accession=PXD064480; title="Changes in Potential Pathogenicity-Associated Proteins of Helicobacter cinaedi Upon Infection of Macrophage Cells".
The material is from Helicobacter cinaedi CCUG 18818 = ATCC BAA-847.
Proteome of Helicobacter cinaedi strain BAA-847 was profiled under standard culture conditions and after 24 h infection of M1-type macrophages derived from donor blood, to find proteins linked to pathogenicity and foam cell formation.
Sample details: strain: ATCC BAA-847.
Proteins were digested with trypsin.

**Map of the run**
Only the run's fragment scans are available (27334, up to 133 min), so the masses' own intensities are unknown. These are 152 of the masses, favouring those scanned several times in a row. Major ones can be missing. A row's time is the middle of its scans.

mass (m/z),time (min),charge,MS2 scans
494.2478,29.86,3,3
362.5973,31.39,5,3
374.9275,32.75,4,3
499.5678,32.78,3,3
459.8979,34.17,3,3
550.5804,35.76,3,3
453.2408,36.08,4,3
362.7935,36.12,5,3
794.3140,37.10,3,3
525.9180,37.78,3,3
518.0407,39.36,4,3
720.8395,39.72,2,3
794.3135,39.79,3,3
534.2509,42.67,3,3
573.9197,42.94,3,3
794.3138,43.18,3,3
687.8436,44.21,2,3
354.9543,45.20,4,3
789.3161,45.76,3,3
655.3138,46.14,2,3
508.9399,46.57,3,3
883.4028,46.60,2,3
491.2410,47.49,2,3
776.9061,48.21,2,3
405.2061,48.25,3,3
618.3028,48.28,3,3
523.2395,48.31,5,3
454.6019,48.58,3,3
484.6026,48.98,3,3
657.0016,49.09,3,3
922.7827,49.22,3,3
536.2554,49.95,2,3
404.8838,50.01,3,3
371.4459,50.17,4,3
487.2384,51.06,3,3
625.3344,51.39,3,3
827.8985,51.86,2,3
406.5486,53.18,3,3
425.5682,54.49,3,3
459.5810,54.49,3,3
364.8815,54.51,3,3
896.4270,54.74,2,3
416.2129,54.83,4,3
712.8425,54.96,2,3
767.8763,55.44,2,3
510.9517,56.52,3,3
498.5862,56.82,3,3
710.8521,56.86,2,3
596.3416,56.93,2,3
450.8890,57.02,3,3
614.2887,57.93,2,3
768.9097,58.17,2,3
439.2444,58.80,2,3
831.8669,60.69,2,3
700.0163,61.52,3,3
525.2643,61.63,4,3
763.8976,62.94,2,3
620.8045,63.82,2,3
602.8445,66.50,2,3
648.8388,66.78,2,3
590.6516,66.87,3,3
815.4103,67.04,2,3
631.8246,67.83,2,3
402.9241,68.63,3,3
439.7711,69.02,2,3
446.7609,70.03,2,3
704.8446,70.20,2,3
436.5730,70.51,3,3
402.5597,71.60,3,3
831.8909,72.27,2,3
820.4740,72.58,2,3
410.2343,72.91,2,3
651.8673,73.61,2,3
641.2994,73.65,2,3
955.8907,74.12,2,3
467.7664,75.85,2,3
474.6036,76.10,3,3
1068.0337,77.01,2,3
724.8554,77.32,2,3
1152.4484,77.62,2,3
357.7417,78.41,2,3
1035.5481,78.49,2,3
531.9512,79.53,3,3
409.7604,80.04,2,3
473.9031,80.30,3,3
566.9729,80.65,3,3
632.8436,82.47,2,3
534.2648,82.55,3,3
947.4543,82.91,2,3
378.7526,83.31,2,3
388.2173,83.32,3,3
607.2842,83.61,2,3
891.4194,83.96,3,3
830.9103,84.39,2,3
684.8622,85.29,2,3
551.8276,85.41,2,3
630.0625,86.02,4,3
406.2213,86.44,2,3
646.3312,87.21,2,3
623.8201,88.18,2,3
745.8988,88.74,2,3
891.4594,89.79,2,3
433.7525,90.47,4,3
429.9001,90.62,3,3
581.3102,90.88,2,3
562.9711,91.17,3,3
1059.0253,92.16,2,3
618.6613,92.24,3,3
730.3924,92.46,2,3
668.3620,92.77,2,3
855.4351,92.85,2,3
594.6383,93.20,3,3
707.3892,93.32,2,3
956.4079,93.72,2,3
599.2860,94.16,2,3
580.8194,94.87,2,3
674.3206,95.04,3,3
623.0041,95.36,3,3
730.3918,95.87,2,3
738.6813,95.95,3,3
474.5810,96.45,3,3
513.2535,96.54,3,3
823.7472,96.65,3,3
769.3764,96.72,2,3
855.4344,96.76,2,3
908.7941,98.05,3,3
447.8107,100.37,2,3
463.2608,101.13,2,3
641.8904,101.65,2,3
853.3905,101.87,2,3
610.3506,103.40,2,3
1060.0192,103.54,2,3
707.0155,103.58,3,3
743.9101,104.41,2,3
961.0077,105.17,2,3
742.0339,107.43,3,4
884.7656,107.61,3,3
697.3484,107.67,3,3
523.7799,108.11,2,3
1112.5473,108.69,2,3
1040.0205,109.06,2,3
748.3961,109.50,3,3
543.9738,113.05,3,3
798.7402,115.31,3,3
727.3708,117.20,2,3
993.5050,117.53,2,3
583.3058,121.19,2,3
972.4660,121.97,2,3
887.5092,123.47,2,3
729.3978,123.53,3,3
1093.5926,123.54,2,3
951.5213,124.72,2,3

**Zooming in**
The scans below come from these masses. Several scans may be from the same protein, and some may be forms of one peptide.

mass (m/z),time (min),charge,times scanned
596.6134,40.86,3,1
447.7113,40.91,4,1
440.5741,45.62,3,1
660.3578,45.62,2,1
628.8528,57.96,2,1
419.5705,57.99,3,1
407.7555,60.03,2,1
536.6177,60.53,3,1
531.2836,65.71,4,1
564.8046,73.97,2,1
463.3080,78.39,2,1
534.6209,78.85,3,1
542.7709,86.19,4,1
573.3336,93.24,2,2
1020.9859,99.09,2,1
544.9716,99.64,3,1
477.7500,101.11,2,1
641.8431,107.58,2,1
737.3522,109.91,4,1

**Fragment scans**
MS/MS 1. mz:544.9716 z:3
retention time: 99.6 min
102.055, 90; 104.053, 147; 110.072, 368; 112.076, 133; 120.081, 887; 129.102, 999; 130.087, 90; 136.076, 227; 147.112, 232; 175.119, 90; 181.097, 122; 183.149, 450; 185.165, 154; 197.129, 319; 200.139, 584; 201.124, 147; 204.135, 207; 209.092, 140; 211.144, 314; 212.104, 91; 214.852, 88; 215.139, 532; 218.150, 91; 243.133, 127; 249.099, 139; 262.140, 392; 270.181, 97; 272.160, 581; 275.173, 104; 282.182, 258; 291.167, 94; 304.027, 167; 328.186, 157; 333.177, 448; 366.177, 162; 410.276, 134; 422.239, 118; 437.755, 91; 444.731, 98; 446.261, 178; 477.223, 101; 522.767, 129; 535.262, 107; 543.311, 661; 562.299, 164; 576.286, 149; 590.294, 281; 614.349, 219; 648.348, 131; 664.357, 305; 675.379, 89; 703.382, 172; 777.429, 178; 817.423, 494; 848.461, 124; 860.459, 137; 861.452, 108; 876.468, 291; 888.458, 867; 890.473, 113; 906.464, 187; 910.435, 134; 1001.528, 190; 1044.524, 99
Interpretation: EILDHINALAPIAKD
How sure: high
Protein: UDP-N-acetylglucosamine--N-acetylmuramyl-(pentapeptide) pyrophosphoryl-undecaprenol N-acetylglucosamine transferase (murG, A0AAI8ML23)
Peak annotations: y2 = 262.14, y3 = 333.18, y4 = 446.26, y5 = 543.31, y5++ = 272.16, y6 = 614.35, b2 = 243.13, b8 = 906.46, b5-H2O = 590.29, b6-H2O = 703.38, b7-H2O = 817.42, b8-H2O = 888.46, b8-H2O++ = 444.73, b9-H2O = 1001.53, a1 = 102.06, a2 = 215.14, internal-LAP = 282.18, internal-LDH = 366.18, internal-PIAK = 410.28, imm H = 110.07

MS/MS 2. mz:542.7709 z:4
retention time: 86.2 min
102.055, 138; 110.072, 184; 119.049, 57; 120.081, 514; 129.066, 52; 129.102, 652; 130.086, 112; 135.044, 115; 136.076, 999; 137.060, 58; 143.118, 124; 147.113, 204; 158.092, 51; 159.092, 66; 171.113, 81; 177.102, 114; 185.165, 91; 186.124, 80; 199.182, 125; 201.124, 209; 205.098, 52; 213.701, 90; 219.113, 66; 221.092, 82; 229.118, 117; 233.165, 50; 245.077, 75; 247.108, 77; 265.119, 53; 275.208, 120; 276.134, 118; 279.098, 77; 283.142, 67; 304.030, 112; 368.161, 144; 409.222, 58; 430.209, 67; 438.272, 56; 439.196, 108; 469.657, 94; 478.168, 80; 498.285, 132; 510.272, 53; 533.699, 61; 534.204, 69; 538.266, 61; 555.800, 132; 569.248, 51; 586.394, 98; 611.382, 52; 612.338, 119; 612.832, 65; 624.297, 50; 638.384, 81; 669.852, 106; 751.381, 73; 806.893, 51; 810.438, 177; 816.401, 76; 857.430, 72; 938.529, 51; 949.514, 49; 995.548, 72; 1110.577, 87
Interpretation: YGFAVEYDLDGKGDSLYKK
How sure: high
Protein: Ankyrin repeat protein (HCBAA847_0697, A0AAI8QGN2)
Peak annotations: y1 = 147.11, y2 = 275.21, y3 = 438.27, y5 = 638.38, y7 = 810.44, y8 = 938.53, y9 = 995.55, y9++ = 498.29, y10 = 1110.58, y10++ = 555.80, y11++ = 612.34, y12++ = 669.85, y13++ = 751.38, b2 = 221.09, b3 = 368.16, b4 = 439.20, b5 = 538.27, y1-H2O = 129.10, y1-NH3 = 130.09, y14-H2O++ = 806.89, a5 = 510.27, internal-AV-CO = 143.12, internal-AV = 171.11, internal-GF-CO = 177.10, internal-GK = 186.12, internal-SL = 201.12, internal-GF = 205.10, internal-FA = 219.11, internal-VE = 229.12, internal-GFA = 276.13, internal-YD = 279.10, imm E = 102.06, imm F = 120.08, imm Y = 136.08

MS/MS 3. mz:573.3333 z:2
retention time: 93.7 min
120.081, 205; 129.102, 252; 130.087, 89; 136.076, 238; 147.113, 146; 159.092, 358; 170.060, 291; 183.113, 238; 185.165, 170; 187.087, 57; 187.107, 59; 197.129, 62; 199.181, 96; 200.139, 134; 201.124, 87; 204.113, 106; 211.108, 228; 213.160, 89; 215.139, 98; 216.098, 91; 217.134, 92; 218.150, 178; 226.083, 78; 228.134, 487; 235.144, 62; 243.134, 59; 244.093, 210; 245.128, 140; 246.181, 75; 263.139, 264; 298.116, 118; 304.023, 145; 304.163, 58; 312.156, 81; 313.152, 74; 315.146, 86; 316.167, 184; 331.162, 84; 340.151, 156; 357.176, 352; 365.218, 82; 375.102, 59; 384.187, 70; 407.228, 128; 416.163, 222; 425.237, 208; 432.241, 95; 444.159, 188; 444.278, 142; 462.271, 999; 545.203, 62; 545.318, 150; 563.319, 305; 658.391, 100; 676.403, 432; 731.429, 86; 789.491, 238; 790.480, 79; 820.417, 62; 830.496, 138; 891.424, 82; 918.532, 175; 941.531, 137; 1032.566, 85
Interpretation: LNEILTPFAK
How sure: high
Protein: UDP-N-acetylglucosamine--N-acetylmuramyl-(pentapeptide) pyrophosphoryl-undecaprenol N-acetylglucosamine transferase (murG, A0AAI8ML23)
Peak annotations: y1 = 147.11, y2 = 218.15, y3 = 365.22, y4 = 462.27, y5 = 563.32, y6 = 676.40, y7 = 789.49, y8 = 918.53, y9 = 1032.57, b2 = 228.13, b3 = 357.18, y1-H2O = 129.10, y1-NH3 = 130.09, y2-NH3 = 201.12, y6-H2O = 658.39, b2-NH3 = 211.11, b3-NH3 = 340.15, a2 = 200.14, internal-LT-H2O = 197.13, internal-LT = 215.14, internal-NE-CO = 216.10, internal-PF-CO = 217.13, internal-NE-H2O = 226.08, internal-EI = 243.13, internal-NE = 244.09, internal-PF = 245.13, internal-PFA = 316.17, imm F = 120.08

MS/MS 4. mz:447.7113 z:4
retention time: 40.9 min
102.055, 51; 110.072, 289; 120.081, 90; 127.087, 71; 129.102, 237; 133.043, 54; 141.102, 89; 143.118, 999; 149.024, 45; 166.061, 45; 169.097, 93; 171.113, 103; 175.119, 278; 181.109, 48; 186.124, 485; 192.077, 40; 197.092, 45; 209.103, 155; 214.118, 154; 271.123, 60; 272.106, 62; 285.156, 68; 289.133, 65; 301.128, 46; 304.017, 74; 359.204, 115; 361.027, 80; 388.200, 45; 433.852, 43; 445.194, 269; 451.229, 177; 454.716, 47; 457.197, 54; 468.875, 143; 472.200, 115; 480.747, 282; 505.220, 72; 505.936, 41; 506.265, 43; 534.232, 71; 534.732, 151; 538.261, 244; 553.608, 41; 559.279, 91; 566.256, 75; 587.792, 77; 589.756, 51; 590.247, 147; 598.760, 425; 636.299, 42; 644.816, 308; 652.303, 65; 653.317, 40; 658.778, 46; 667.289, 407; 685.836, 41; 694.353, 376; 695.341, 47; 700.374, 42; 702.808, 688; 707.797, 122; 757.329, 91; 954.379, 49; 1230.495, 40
Interpretation: GINVAHQC(cam)GERDFER
How sure: high
Protein: UDP-N-acetylglucosamine--N-acetylmuramyl-(pentapeptide) pyrophosphoryl-undecaprenol N-acetylglucosamine transferase (murG, A0AAI8ML23)
Peak annotations: y1 = 175.12, y3 = 451.23, y4 = 566.26, y7++ = 454.72, y8++ = 534.73, y9++ = 598.76, y10++ = 667.29, y10+++ = 445.19, y11++ = 702.81, y11+++ = 468.88, b2 = 171.11, b3 = 285.16, y9-H2O++ = 589.76, y9-NH3++ = 590.25, y10-NH3++ = 658.78, a2 = 143.12, internal-AH-CO = 181.11, internal-NV-CO = 186.12, internal-AH = 209.10, internal-NV = 214.12, imm E = 102.06, imm H = 110.07, imm F = 120.08, imm C(cam) = 133.04

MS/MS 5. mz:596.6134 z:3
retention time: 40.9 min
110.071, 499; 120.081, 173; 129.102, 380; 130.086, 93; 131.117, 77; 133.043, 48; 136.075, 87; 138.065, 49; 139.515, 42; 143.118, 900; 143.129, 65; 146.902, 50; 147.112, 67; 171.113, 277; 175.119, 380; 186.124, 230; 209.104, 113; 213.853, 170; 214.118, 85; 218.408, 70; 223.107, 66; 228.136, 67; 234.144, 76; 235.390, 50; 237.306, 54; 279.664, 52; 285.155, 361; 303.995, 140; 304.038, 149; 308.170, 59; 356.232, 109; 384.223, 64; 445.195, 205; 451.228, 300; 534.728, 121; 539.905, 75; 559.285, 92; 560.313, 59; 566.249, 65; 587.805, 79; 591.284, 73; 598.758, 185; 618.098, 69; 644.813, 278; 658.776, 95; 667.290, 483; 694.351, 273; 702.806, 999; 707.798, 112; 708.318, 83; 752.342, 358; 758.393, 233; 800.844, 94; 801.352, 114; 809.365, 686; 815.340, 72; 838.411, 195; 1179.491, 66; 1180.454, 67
The same neutral mass as scan 4, at another charge and at about the same time. The peaks in common include scan 4's b2, b3, y1, y3, y8++, y9++, y10++ and y11++.
Interpretation: GINVAHQC(cam)GERDFER
How sure: high
Protein: UDP-N-acetylglucosamine--N-acetylmuramyl-(pentapeptide) pyrophosphoryl-undecaprenol N-acetylglucosamine transferase (murG, A0AAI8ML23)
Peak annotations: y1 = 175.12, y3 = 451.23, y8++ = 534.73, y9++ = 598.76, y10++ = 667.29, y11++ = 702.81, y12++ = 752.34, y13++ = 809.37, b2 = 171.11, b3 = 285.16, b4 = 384.22, y9-NH3 = 1179.49, y10-NH3++ = 658.78, y13-NH3++ = 800.84, a2 = 143.12, internal-NV-CO = 186.12, internal-AH = 209.10, internal-NV = 214.12, internal-IN = 228.14, internal-VAH = 308.17, imm H = 110.07, imm F = 120.08, imm C(cam) = 133.04, y13-NH3++ 13C = 801.35

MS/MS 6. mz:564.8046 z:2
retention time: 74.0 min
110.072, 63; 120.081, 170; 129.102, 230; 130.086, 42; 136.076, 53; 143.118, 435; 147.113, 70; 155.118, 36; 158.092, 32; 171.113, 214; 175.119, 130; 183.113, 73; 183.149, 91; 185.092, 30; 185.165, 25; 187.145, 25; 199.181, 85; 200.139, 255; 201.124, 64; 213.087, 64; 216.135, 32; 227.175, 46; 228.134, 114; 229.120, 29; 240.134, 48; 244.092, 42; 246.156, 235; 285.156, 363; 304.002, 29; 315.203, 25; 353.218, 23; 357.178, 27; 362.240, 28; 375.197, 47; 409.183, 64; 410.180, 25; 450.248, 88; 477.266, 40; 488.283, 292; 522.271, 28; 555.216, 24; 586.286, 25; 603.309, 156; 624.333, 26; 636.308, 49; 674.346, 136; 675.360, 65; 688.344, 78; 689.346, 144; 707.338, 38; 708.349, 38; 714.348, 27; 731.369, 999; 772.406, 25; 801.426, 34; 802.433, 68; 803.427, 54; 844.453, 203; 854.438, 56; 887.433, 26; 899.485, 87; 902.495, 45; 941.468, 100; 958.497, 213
Interpretation: GINLGADIEAR
How sure: high
Protein: Ankyrin repeat protein (HCBAA847_0697, A0AAI8QGN2)
Peak annotations: y1 = 175.12, y2 = 246.16, y3 = 375.20, y4 = 488.28, y5 = 603.31, y6 = 674.35, y7 = 731.37, y8 = 844.45, y9 = 958.50, b2 = 171.11, b3 = 285.16, y1-NH3 = 158.09, y5-NH3 = 586.29, y7-NH3 = 714.35, y9-NH3 = 941.47, a2 = 143.12, internal-IN-CO = 200.14, internal-DI-CO = 201.12, internal-IN = 228.13, internal-DI = 229.12, internal-GAD = 244.09, internal-LGAD = 357.18

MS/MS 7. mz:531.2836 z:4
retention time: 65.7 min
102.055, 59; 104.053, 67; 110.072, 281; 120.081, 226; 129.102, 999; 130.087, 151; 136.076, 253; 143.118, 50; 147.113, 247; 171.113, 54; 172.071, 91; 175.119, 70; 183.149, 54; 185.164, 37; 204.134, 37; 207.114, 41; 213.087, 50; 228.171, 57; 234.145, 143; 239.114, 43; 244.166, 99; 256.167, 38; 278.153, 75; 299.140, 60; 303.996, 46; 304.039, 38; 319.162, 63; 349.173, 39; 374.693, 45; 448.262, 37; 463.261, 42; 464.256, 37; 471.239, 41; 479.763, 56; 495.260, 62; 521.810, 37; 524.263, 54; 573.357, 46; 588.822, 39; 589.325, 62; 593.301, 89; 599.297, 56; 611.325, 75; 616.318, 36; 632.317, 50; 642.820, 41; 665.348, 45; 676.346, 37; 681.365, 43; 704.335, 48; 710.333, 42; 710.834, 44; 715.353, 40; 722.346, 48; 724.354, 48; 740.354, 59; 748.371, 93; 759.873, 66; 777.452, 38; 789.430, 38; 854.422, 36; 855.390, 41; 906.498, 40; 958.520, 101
Interpretation: VKVADEHLGNTPLHYAVMK
How sure: fairly high
Protein: Ankyrin repeat protein (HCBAA847_0697, A0AAI8QGN2)
Peak annotations: y1 = 147.11, y2 = 278.15, y4 = 448.26, y5 = 611.33, y6 = 748.37, y6++ = 374.69, y8 = 958.52, y8++ = 479.76, y16+++ = 599.30, y17+++ = 632.32, b2 = 228.17, y1-H2O = 129.10, y1-NH3 = 130.09, y15-NH3++ = 854.42, imm E = 102.06, imm M = 104.05, imm H = 110.07, imm Y = 136.08

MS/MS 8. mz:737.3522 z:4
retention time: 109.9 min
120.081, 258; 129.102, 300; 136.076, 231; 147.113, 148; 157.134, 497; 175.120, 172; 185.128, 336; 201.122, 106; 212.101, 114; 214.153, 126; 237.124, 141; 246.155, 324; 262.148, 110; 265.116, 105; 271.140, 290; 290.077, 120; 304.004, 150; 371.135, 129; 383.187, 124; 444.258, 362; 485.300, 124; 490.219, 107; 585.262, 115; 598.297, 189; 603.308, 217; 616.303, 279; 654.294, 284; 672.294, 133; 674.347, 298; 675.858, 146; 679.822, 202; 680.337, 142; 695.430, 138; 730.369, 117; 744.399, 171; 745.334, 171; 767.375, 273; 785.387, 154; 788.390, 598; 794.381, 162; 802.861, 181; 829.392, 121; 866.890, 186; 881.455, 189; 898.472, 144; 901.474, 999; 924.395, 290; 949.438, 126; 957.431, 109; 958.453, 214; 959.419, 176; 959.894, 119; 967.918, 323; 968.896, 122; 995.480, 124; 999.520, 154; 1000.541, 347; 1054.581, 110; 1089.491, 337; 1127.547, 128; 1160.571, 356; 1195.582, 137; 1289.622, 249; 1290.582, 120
Interpretation: NPEMISLLLSN(deam)GADMYAENHKGDTPAR selected as M+1
How sure: fairly high
Protein: Ankyrin repeat protein (HCBAA847_0697, A0AAI8QGN2)
Peak annotations: y1 = 175.12, y2 = 246.16, y4 = 444.26, y6 = 616.30, y7 = 744.40, y8 = 881.46, y11 = 1195.58, y11++ = 598.30, y12++ = 679.82, y13++ = 745.33, y14++ = 802.86, y16++ = 866.89, y17++ = 924.40, y18++ = 967.92, b2 = 212.10, b5 = 585.26, b6 = 672.29, b7 = 785.39, b8 = 898.47, y5-H2O++ = 271.14, y18-NH3++ = 959.42, b6-H2O = 654.29, b7-H2O = 767.38, imm Y = 136.08

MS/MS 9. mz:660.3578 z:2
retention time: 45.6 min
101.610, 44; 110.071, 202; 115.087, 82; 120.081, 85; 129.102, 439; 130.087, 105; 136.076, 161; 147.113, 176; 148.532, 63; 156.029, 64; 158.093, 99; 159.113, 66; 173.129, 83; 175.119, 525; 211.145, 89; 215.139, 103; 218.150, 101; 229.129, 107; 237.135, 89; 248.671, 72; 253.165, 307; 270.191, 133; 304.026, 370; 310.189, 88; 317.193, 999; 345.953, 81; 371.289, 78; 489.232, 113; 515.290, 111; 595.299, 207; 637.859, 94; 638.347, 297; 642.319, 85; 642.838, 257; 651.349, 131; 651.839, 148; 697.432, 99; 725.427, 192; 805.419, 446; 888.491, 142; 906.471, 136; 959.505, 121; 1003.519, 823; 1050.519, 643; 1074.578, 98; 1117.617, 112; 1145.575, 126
Interpretation: LRGSTPLYDAAR
How sure: high
Protein: Ankyrin repeat protein (HCBAA847_0697, A0AAI8QGN2)
Peak annotations: y1 = 175.12, y3 = 317.19, y7 = 805.42, y8 = 906.47, y10 = 1050.52, b2 = 270.19, b5 = 515.29, b7 = 725.43, b8 = 888.49, b9 = 1003.52, b11 = 1145.58, y1-NH3 = 158.09, y2-NH3 = 229.13, y11-NH3++ = 595.30, b2-NH3 = 253.17, b3-NH3 = 310.19, a7 = 697.43, precursor-H2O++ = 651.35, precursor-NH3++ = 651.84, internal-PL = 211.15, internal-PLYD = 489.23, imm Y = 136.08

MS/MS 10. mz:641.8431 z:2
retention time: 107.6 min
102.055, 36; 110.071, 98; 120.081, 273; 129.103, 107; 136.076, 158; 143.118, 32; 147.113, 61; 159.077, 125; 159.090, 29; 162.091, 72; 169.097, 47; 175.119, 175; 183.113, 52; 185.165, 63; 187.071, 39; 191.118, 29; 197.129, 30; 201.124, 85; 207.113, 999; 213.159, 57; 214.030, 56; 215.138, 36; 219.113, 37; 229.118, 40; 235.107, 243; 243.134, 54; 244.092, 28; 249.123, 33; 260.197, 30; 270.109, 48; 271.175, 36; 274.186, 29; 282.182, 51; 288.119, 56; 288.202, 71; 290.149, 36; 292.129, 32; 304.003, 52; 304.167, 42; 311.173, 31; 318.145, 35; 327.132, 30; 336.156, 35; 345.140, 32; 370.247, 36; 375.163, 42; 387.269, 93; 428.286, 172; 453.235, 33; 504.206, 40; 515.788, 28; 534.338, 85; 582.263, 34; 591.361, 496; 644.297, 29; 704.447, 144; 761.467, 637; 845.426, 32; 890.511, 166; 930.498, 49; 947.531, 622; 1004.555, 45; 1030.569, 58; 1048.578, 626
Interpretation: SFTGEGLGFVIR
How sure: high
Protein: UDP-N-acetylglucosamine--N-acetylmuramyl-(pentapeptide) pyrophosphoryl-undecaprenol N-acetylglucosamine transferase (murG, A0AAI8ML23)
Peak annotations: y1 = 175.12, y2 = 288.20, y3 = 387.27, y4 = 534.34, y5 = 591.36, y6 = 704.45, y7 = 761.47, y8 = 890.51, y9 = 947.53, y10 = 1048.58, b2 = 235.11, b3 = 336.16, y2-NH3 = 271.18, y3-NH3 = 370.25, y9-NH3 = 930.50, y10-H2O = 1030.57, y10-H2O++ = 515.79, b3-H2O = 318.15, b4-H2O = 375.16, b5-H2O = 504.21, a2 = 207.11, internal-TG = 159.08, internal-VI-CO = 185.17, internal-GE = 187.07, internal-VI = 213.16, internal-GEG = 244.09, internal-FT = 249.12, internal-TGE-H2O = 270.11, internal-TGE = 288.12, internal-GFV = 304.17, internal-TGEG = 345.14, imm E = 102.06, imm F = 120.08

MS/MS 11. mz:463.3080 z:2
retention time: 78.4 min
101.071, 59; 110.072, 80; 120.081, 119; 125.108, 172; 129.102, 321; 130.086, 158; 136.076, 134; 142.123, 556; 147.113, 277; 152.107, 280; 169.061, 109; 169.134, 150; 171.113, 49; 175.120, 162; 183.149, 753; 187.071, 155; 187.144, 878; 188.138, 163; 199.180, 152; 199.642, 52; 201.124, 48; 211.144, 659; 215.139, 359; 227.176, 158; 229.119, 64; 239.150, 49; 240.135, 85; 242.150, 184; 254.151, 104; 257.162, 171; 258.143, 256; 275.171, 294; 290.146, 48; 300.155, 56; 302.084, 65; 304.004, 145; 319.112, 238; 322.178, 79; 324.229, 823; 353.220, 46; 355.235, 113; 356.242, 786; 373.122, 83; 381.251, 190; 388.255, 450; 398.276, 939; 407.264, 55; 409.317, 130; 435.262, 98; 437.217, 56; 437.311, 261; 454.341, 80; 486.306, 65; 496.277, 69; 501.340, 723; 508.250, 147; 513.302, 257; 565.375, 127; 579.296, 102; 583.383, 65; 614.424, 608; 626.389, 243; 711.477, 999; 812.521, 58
Interpretation: LTPLLLQK
How sure: high
Protein: UDP-N-acetylglucosamine--N-acetylmuramyl-(pentapeptide) pyrophosphoryl-undecaprenol N-acetylglucosamine transferase (murG, A0AAI8ML23)
Peak annotations: y1 = 147.11, y2 = 275.17, y3 = 388.26, y4 = 501.34, y5 = 614.42, y6 = 711.48, y6++ = 356.24, y7 = 812.52, b2 = 215.14, y1-H2O = 129.10, y1-NH3 = 130.09, y2-H2O = 257.16, y2-NH3 = 258.14, b4-H2O = 407.26, a2 = 187.14, internal-PLL = 324.23, internal-LLQ = 355.24, internal-PLLL = 437.31, internal-PLLLQ = 565.38, imm Q = 101.07

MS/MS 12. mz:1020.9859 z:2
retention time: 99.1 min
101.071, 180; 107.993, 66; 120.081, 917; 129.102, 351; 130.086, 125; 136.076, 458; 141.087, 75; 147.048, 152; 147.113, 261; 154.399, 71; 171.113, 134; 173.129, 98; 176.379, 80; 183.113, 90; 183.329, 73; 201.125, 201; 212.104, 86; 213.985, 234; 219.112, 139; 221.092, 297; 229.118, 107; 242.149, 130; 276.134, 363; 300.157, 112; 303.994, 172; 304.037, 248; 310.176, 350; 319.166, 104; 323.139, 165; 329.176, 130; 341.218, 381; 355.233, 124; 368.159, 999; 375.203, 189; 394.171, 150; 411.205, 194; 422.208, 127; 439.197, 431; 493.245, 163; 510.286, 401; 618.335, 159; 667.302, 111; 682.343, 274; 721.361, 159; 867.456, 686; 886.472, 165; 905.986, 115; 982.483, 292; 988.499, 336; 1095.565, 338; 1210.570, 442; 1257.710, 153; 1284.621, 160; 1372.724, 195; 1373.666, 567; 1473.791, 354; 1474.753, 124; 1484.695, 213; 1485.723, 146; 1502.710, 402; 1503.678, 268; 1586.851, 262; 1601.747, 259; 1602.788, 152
Interpretation: YGFAVEYDLDGKGDSLYK selected as M+1
How sure: high
Protein: Ankyrin repeat protein (HCBAA847_0697, A0AAI8QGN2)
Peak annotations: y1 = 147.11, y2 = 310.18, y4 = 510.29, y6 = 682.34, y8 = 867.46, y9 = 982.48, y10 = 1095.57, y12 = 1373.67, y13 = 1502.71, y14 = 1601.75, b2 = 221.09, b3 = 368.16, b4 = 439.20, b6 = 667.30, y1-H2O = 129.10, y1-NH3 = 130.09, y13-H2O = 1484.70, a4 = 411.21, internal-AV = 171.11, internal-SL-CO = 173.13, internal-SL-H2O = 183.11, internal-SL = 201.13, internal-FA = 219.11, internal-VE = 229.12, internal-GFA = 276.13, internal-AVE = 300.16, internal-GFAV = 375.20, imm F = 120.08, imm Y = 136.08

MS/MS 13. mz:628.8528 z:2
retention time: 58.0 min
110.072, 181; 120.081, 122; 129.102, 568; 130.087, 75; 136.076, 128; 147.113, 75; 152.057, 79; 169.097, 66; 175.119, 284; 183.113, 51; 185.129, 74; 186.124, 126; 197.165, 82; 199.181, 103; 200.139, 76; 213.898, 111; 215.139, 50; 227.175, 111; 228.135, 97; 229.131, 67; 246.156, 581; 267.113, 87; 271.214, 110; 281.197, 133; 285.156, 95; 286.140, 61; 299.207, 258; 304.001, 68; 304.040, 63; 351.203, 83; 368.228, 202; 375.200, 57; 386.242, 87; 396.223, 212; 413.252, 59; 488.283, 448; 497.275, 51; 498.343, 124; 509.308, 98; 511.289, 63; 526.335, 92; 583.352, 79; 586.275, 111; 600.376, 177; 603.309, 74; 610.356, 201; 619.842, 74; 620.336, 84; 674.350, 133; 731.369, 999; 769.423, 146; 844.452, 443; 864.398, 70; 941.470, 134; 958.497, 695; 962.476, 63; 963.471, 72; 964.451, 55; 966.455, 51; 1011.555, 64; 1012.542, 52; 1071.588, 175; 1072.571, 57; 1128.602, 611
Compared with scan 6, the neutral mass is about 128.10 Da heavier. Recurring here: scan 6's y2, y3, y4, y5, y6, y7, y8 and y9. Shifted by that mass: that scan's b2 to 299.21 (b3 here), b3 to 413.25 (b4 here).
Interpretation: KGINLGADIEAR
How sure: high
Protein: Ankyrin repeat protein (HCBAA847_0697, A0AAI8QGN2)
Peak annotations: y1 = 175.12, y2 = 246.16, y3 = 375.20, y4 = 488.28, y5 = 603.31, y6 = 674.35, y7 = 731.37, y8 = 844.45, y9 = 958.50, y10 = 1071.59, y11 = 1128.60, b2 = 186.12, b3 = 299.21, b4 = 413.25, b5 = 526.34, b6 = 583.35, b8 = 769.42, b10 = 1011.56, y2-NH3 = 229.13, y9-NH3 = 941.47, b2-NH3 = 169.10, b3-H2O = 281.20, b4-NH3 = 396.22, b5-NH3 = 509.31, b10-H2O++ = 497.28, a3 = 271.21, a5 = 498.34, precursor-H2O++ = 619.84, precursor-NH3++ = 620.34, internal-IN-CO = 200.14, internal-IN = 228.14, internal-GIN = 285.16

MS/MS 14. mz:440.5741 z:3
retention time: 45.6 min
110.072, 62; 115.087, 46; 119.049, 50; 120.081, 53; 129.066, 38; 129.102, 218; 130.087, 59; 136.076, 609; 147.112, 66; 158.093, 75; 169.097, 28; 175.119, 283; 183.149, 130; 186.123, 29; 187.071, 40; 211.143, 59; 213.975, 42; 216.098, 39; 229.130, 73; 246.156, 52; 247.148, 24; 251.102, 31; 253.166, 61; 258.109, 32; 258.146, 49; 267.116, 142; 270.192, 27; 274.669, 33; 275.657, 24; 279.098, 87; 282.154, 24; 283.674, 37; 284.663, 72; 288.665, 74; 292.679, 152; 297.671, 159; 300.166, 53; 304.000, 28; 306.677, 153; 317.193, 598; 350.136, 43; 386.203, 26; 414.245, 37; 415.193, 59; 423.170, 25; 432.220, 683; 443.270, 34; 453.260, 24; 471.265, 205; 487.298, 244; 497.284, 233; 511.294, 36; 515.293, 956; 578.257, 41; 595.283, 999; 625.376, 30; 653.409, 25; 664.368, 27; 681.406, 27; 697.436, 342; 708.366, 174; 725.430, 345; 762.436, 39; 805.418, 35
Same neutral mass as scan 9, at another charge and at about the same time. Recurring here: that scan's b2, b5, b7, y1, y3 and y7.
Interpretation: LRGSTPLYDAAR
How sure: high
Protein: Ankyrin repeat protein (HCBAA847_0697, A0AAI8QGN2)
Peak annotations: y1 = 175.12, y2 = 246.16, y3 = 317.19, y4 = 432.22, y5 = 595.28, y6 = 708.37, y7 = 805.42, b2 = 270.19, b4 = 414.25, b5 = 515.29, b6++ = 306.68, b7 = 725.43, y1-NH3 = 158.09, y2-NH3 = 229.13, y3-NH3 = 300.17, y4-NH3 = 415.19, y5-NH3 = 578.26, b2-NH3 = 253.17, b5-H2O = 497.28, b6-H2O++ = 297.67, a5 = 487.30, a7 = 697.44, internal-PL-CO = 183.15, internal-DA = 187.07, internal-PL = 211.14, internal-YD-CO = 251.10, internal-DAA = 258.11, internal-YD = 279.10, internal-YDA = 350.14, imm Y = 136.08

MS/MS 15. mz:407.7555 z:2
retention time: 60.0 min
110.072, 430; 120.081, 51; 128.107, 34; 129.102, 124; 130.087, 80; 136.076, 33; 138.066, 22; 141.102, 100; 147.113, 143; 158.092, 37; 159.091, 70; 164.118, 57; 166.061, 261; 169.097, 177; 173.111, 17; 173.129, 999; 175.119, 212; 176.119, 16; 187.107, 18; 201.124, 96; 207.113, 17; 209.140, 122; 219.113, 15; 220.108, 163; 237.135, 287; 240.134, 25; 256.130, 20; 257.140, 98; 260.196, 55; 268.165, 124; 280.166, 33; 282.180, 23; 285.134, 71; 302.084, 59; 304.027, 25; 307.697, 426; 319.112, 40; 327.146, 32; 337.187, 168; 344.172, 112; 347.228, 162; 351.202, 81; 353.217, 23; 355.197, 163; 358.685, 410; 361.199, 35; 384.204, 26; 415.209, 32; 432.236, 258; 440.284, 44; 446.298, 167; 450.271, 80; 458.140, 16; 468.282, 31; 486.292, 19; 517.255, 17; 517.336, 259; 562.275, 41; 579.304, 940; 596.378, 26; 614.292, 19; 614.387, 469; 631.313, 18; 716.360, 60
Interpretation: SLPAVSIK
How sure: high
Protein: Ankyrin repeat protein (HCBAA847_0697, A0AAI8QGN2)
Peak annotations: y1 = 147.11, y2 = 260.20, y3 = 347.23, y4 = 446.30, y5 = 517.34, y6 = 614.39, y6++ = 307.70, b2 = 201.12, b5 = 468.28, y1-H2O = 129.10, y1-NH3 = 130.09, y6-H2O = 596.38, b3-H2O = 280.17, b4-H2O = 351.20, b5-H2O = 450.27, a2 = 173.13, a5 = 440.28, internal-PAV = 268.17, internal-LPA = 282.18, internal-PAVS = 355.20

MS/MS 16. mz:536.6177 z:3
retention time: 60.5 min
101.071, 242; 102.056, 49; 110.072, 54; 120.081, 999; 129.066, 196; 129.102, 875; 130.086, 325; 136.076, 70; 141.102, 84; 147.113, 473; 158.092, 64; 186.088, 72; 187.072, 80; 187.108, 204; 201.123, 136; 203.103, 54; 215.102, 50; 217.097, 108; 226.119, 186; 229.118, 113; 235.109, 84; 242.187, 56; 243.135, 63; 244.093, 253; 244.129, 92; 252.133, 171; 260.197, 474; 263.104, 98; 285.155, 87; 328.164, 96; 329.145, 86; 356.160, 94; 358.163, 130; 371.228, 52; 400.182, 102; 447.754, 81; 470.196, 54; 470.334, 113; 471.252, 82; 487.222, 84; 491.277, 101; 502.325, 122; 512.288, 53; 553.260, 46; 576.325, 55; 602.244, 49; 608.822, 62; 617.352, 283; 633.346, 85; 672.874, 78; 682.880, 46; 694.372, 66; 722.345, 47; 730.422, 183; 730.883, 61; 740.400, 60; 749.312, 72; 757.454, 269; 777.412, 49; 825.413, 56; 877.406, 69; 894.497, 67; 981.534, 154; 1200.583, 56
Interpretation: GADVNAVSHGETPLLK
How sure: high
Protein: Ankyrin repeat protein (HCBAA847_0697, A0AAI8QGN2)
Peak annotations: y1 = 147.11, y2 = 260.20, y4 = 470.33, y8 = 894.50, y8++ = 447.75, y9 = 981.53, y9++ = 491.28, y11++ = 576.33, y12++ = 633.35, y13++ = 682.88, y14++ = 740.40, b2 = 129.07, b3 = 244.09, y1-H2O = 129.10, y1-NH3 = 130.09, y2-H2O = 242.19, a2 = 101.07, internal-VNA = 285.16, internal-DVN = 329.15, internal-ADVN = 400.18, imm E = 102.06, imm H = 110.07

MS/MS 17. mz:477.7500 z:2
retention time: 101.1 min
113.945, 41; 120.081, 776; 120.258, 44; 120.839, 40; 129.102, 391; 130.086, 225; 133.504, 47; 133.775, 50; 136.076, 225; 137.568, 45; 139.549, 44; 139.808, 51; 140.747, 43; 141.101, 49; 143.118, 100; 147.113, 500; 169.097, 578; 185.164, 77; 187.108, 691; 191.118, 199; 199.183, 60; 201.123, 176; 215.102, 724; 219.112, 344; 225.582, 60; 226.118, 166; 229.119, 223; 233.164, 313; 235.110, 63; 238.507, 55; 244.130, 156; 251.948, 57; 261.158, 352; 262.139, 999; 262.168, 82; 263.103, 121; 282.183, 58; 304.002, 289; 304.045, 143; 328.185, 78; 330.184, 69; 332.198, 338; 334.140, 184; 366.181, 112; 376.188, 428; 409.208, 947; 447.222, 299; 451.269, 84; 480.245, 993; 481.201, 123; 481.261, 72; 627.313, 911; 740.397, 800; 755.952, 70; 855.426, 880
Interpretation: VDLFAFDK
How sure: high
Protein: UDP-N-acetylglucosamine--N-acetylmuramyl-(pentapeptide) pyrophosphoryl-undecaprenol N-acetylglucosamine transferase (murG, A0AAI8ML23)
Peak annotations: y1 = 147.11, y2 = 262.14, y3 = 409.21, y4 = 480.25, y5 = 627.31, y6 = 740.40, y7 = 855.43, b2 = 215.10, b3 = 328.19, y1-H2O = 129.10, y1-NH3 = 130.09, y2-H2O = 244.13, a2 = 187.11, internal-FA-CO = 191.12, internal-DL-CO = 201.12, internal-FA = 219.11, internal-DL = 229.12, internal-LF-CO = 233.16, internal-LF = 261.16, internal-FD = 263.10, internal-LFA = 332.20, internal-AFD = 334.14, internal-FAF = 366.18, internal-DLF = 376.19, internal-DLFA = 447.22, imm F = 120.08

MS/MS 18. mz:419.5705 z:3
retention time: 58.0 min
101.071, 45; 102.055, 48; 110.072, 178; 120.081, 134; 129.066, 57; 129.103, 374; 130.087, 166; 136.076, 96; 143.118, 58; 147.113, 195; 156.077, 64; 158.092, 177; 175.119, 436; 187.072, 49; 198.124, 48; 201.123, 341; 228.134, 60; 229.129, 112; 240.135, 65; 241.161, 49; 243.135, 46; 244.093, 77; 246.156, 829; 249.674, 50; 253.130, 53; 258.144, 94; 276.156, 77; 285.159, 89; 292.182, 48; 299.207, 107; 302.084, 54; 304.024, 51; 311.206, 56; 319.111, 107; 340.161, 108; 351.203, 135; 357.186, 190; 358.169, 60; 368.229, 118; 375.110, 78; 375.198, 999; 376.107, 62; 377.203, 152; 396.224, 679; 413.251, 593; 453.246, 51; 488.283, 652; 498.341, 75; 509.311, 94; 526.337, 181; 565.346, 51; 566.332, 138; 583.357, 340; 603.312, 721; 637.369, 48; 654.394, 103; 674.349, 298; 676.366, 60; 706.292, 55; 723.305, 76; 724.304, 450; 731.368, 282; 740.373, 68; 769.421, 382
Same neutral mass as scan 13, in a different charge state and at about the same time. Recurring here: that scan's b8, y1, y2, y3, y4, y5, y6 and y7.
Interpretation: KGINLGADIEAR
How sure: high
Protein: Ankyrin repeat protein (HCBAA847_0697, A0AAI8QGN2)
Peak annotations: y1 = 175.12, y2 = 246.16, y3 = 375.20, y4 = 488.28, y5 = 603.31, y6 = 674.35, y7 = 731.37, b3 = 299.21, b4 = 413.25, b5 = 526.34, b6 = 583.36, b6++ = 292.18, b7 = 654.39, b8 = 769.42, y1-NH3 = 158.09, y2-NH3 = 229.13, y3-H2O = 357.19, y3-NH3 = 358.17, b4-NH3 = 396.22, b4-H2O++ = 198.12, b5-NH3 = 509.31, b6-H2O = 565.35, b6-NH3 = 566.33, b7-NH3 = 637.37, a5 = 498.34, internal-GA-CO = 101.07, internal-GA = 129.07, internal-AD = 187.07, internal-IN = 228.13, internal-IE = 243.14, internal-GAD = 244.09, internal-GIN = 285.16, imm E = 102.06

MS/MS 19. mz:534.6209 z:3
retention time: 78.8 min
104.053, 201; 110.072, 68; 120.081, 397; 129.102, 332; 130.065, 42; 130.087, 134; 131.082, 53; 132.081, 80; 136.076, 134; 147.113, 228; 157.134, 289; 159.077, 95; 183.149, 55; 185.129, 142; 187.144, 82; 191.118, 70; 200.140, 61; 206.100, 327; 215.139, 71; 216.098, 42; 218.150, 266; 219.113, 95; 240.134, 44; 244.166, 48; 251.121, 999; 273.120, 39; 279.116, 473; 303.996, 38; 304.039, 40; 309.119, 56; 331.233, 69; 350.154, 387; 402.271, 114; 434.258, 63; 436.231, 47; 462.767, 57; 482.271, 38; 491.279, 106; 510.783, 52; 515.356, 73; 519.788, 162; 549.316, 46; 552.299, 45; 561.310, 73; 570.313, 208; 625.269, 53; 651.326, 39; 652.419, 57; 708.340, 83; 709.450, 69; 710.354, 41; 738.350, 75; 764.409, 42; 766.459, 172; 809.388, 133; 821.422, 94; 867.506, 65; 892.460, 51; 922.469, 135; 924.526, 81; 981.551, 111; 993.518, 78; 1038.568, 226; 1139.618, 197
Interpretation: MFAITGGGTGGHLAIAK
How sure: high
Protein: UDP-N-acetylglucosamine--N-acetylmuramyl-(pentapeptide) pyrophosphoryl-undecaprenol N-acetylglucosamine transferase (murG, A0AAI8ML23)
Peak annotations: y1 = 147.11, y2 = 218.15, y3 = 331.23, y4 = 402.27, y5 = 515.36, y6 = 652.42, y8 = 766.46, y9 = 867.51, y9++ = 434.26, y10 = 924.53, y10++ = 462.77, y11 = 981.55, y11++ = 491.28, y12 = 1038.57, y12++ = 519.79, y13 = 1139.62, y13++ = 570.31, b2 = 279.12, b3 = 350.15, y1-H2O = 129.10, y1-NH3 = 130.09, y2-H2O = 200.14, y11-H2O++ = 482.27, y12-H2O++ = 510.78, y13-H2O++ = 561.31, a2 = 251.12, internal-TG-CO = 131.08, internal-AI-CO = 157.13, internal-TG = 159.08, internal-AI = 185.13, internal-IT-CO = 187.14, internal-FA-CO = 191.12, internal-IT = 215.14, internal-TGG = 216.10, internal-FA = 219.11, internal-TGGG = 273.12, imm M = 104.05, imm H = 110.07, imm F = 120.08

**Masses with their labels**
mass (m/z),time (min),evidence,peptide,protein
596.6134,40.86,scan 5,GINVAHQC(cam)GERDFER,murG
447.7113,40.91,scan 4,GINVAHQC(cam)GERDFER,murG
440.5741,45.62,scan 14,LRGSTPLYDAAR,Ankyrin repeat protein (A0AAI8QGN2)
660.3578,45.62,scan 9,LRGSTPLYDAAR,Ankyrin repeat protein (A0AAI8QGN2)
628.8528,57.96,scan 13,KGINLGADIEAR,Ankyrin repeat protein (A0AAI8QGN2)
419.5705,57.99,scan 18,KGINLGADIEAR,Ankyrin repeat protein (A0AAI8QGN2)
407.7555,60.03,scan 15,SLPAVSIK,Ankyrin repeat protein (A0AAI8QGN2)
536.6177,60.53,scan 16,GADVNAVSHGETPLLK,Ankyrin repeat protein (A0AAI8QGN2)
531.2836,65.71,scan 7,VKVADEHLGNTPLHYAVMK,Ankyrin repeat protein (A0AAI8QGN2)
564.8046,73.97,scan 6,GINLGADIEAR,Ankyrin repeat protein (A0AAI8QGN2)
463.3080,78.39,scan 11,LTPLLLQK,murG
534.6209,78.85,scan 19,MFAITGGGTGGHLAIAK,murG
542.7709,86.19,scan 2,YGFAVEYDLDGKGDSLYKK,Ankyrin repeat protein (A0AAI8QGN2)
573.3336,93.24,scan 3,LNEILTPFAK,murG
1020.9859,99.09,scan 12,YGFAVEYDLDGKGDSLYK selected as M+1,Ankyrin repeat protein (A0AAI8QGN2)
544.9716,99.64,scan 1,EILDHINALAPIAKD,murG
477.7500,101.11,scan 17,VDLFAFDK,murG
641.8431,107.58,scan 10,SFTGEGLGFVIR,murG
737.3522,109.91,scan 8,NPEMISLLLSN(deam)GADMYAENHKGDTPAR selected as M+1,Ankyrin repeat protein (A0AAI8QGN2)

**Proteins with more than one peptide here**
- Scans 1, 3, 4, 5, 10, 11, 17 and 19: 7 peptides of UDP-N-acetylglucosamine--N-acetylmuramyl-(pentapeptide) pyrophosphoryl-undecaprenol N-acetylglucosamine transferase (murG, A0AAI8ML23). These scans cover residues 1-17, 129-138, 194-216, 230-237, 287-298 and 337-351 of its 351 residues.
- Scans 2, 6, 7, 8, 9, 12, 13, 14, 15, 16 and 18: 9 peptides of Ankyrin repeat protein (HCBAA847_0697, A0AAI8QGN2). These scans cover residues 36-59, 73-88, 108-126, 128-154, 161-168 and 254-272 of its 280 residues.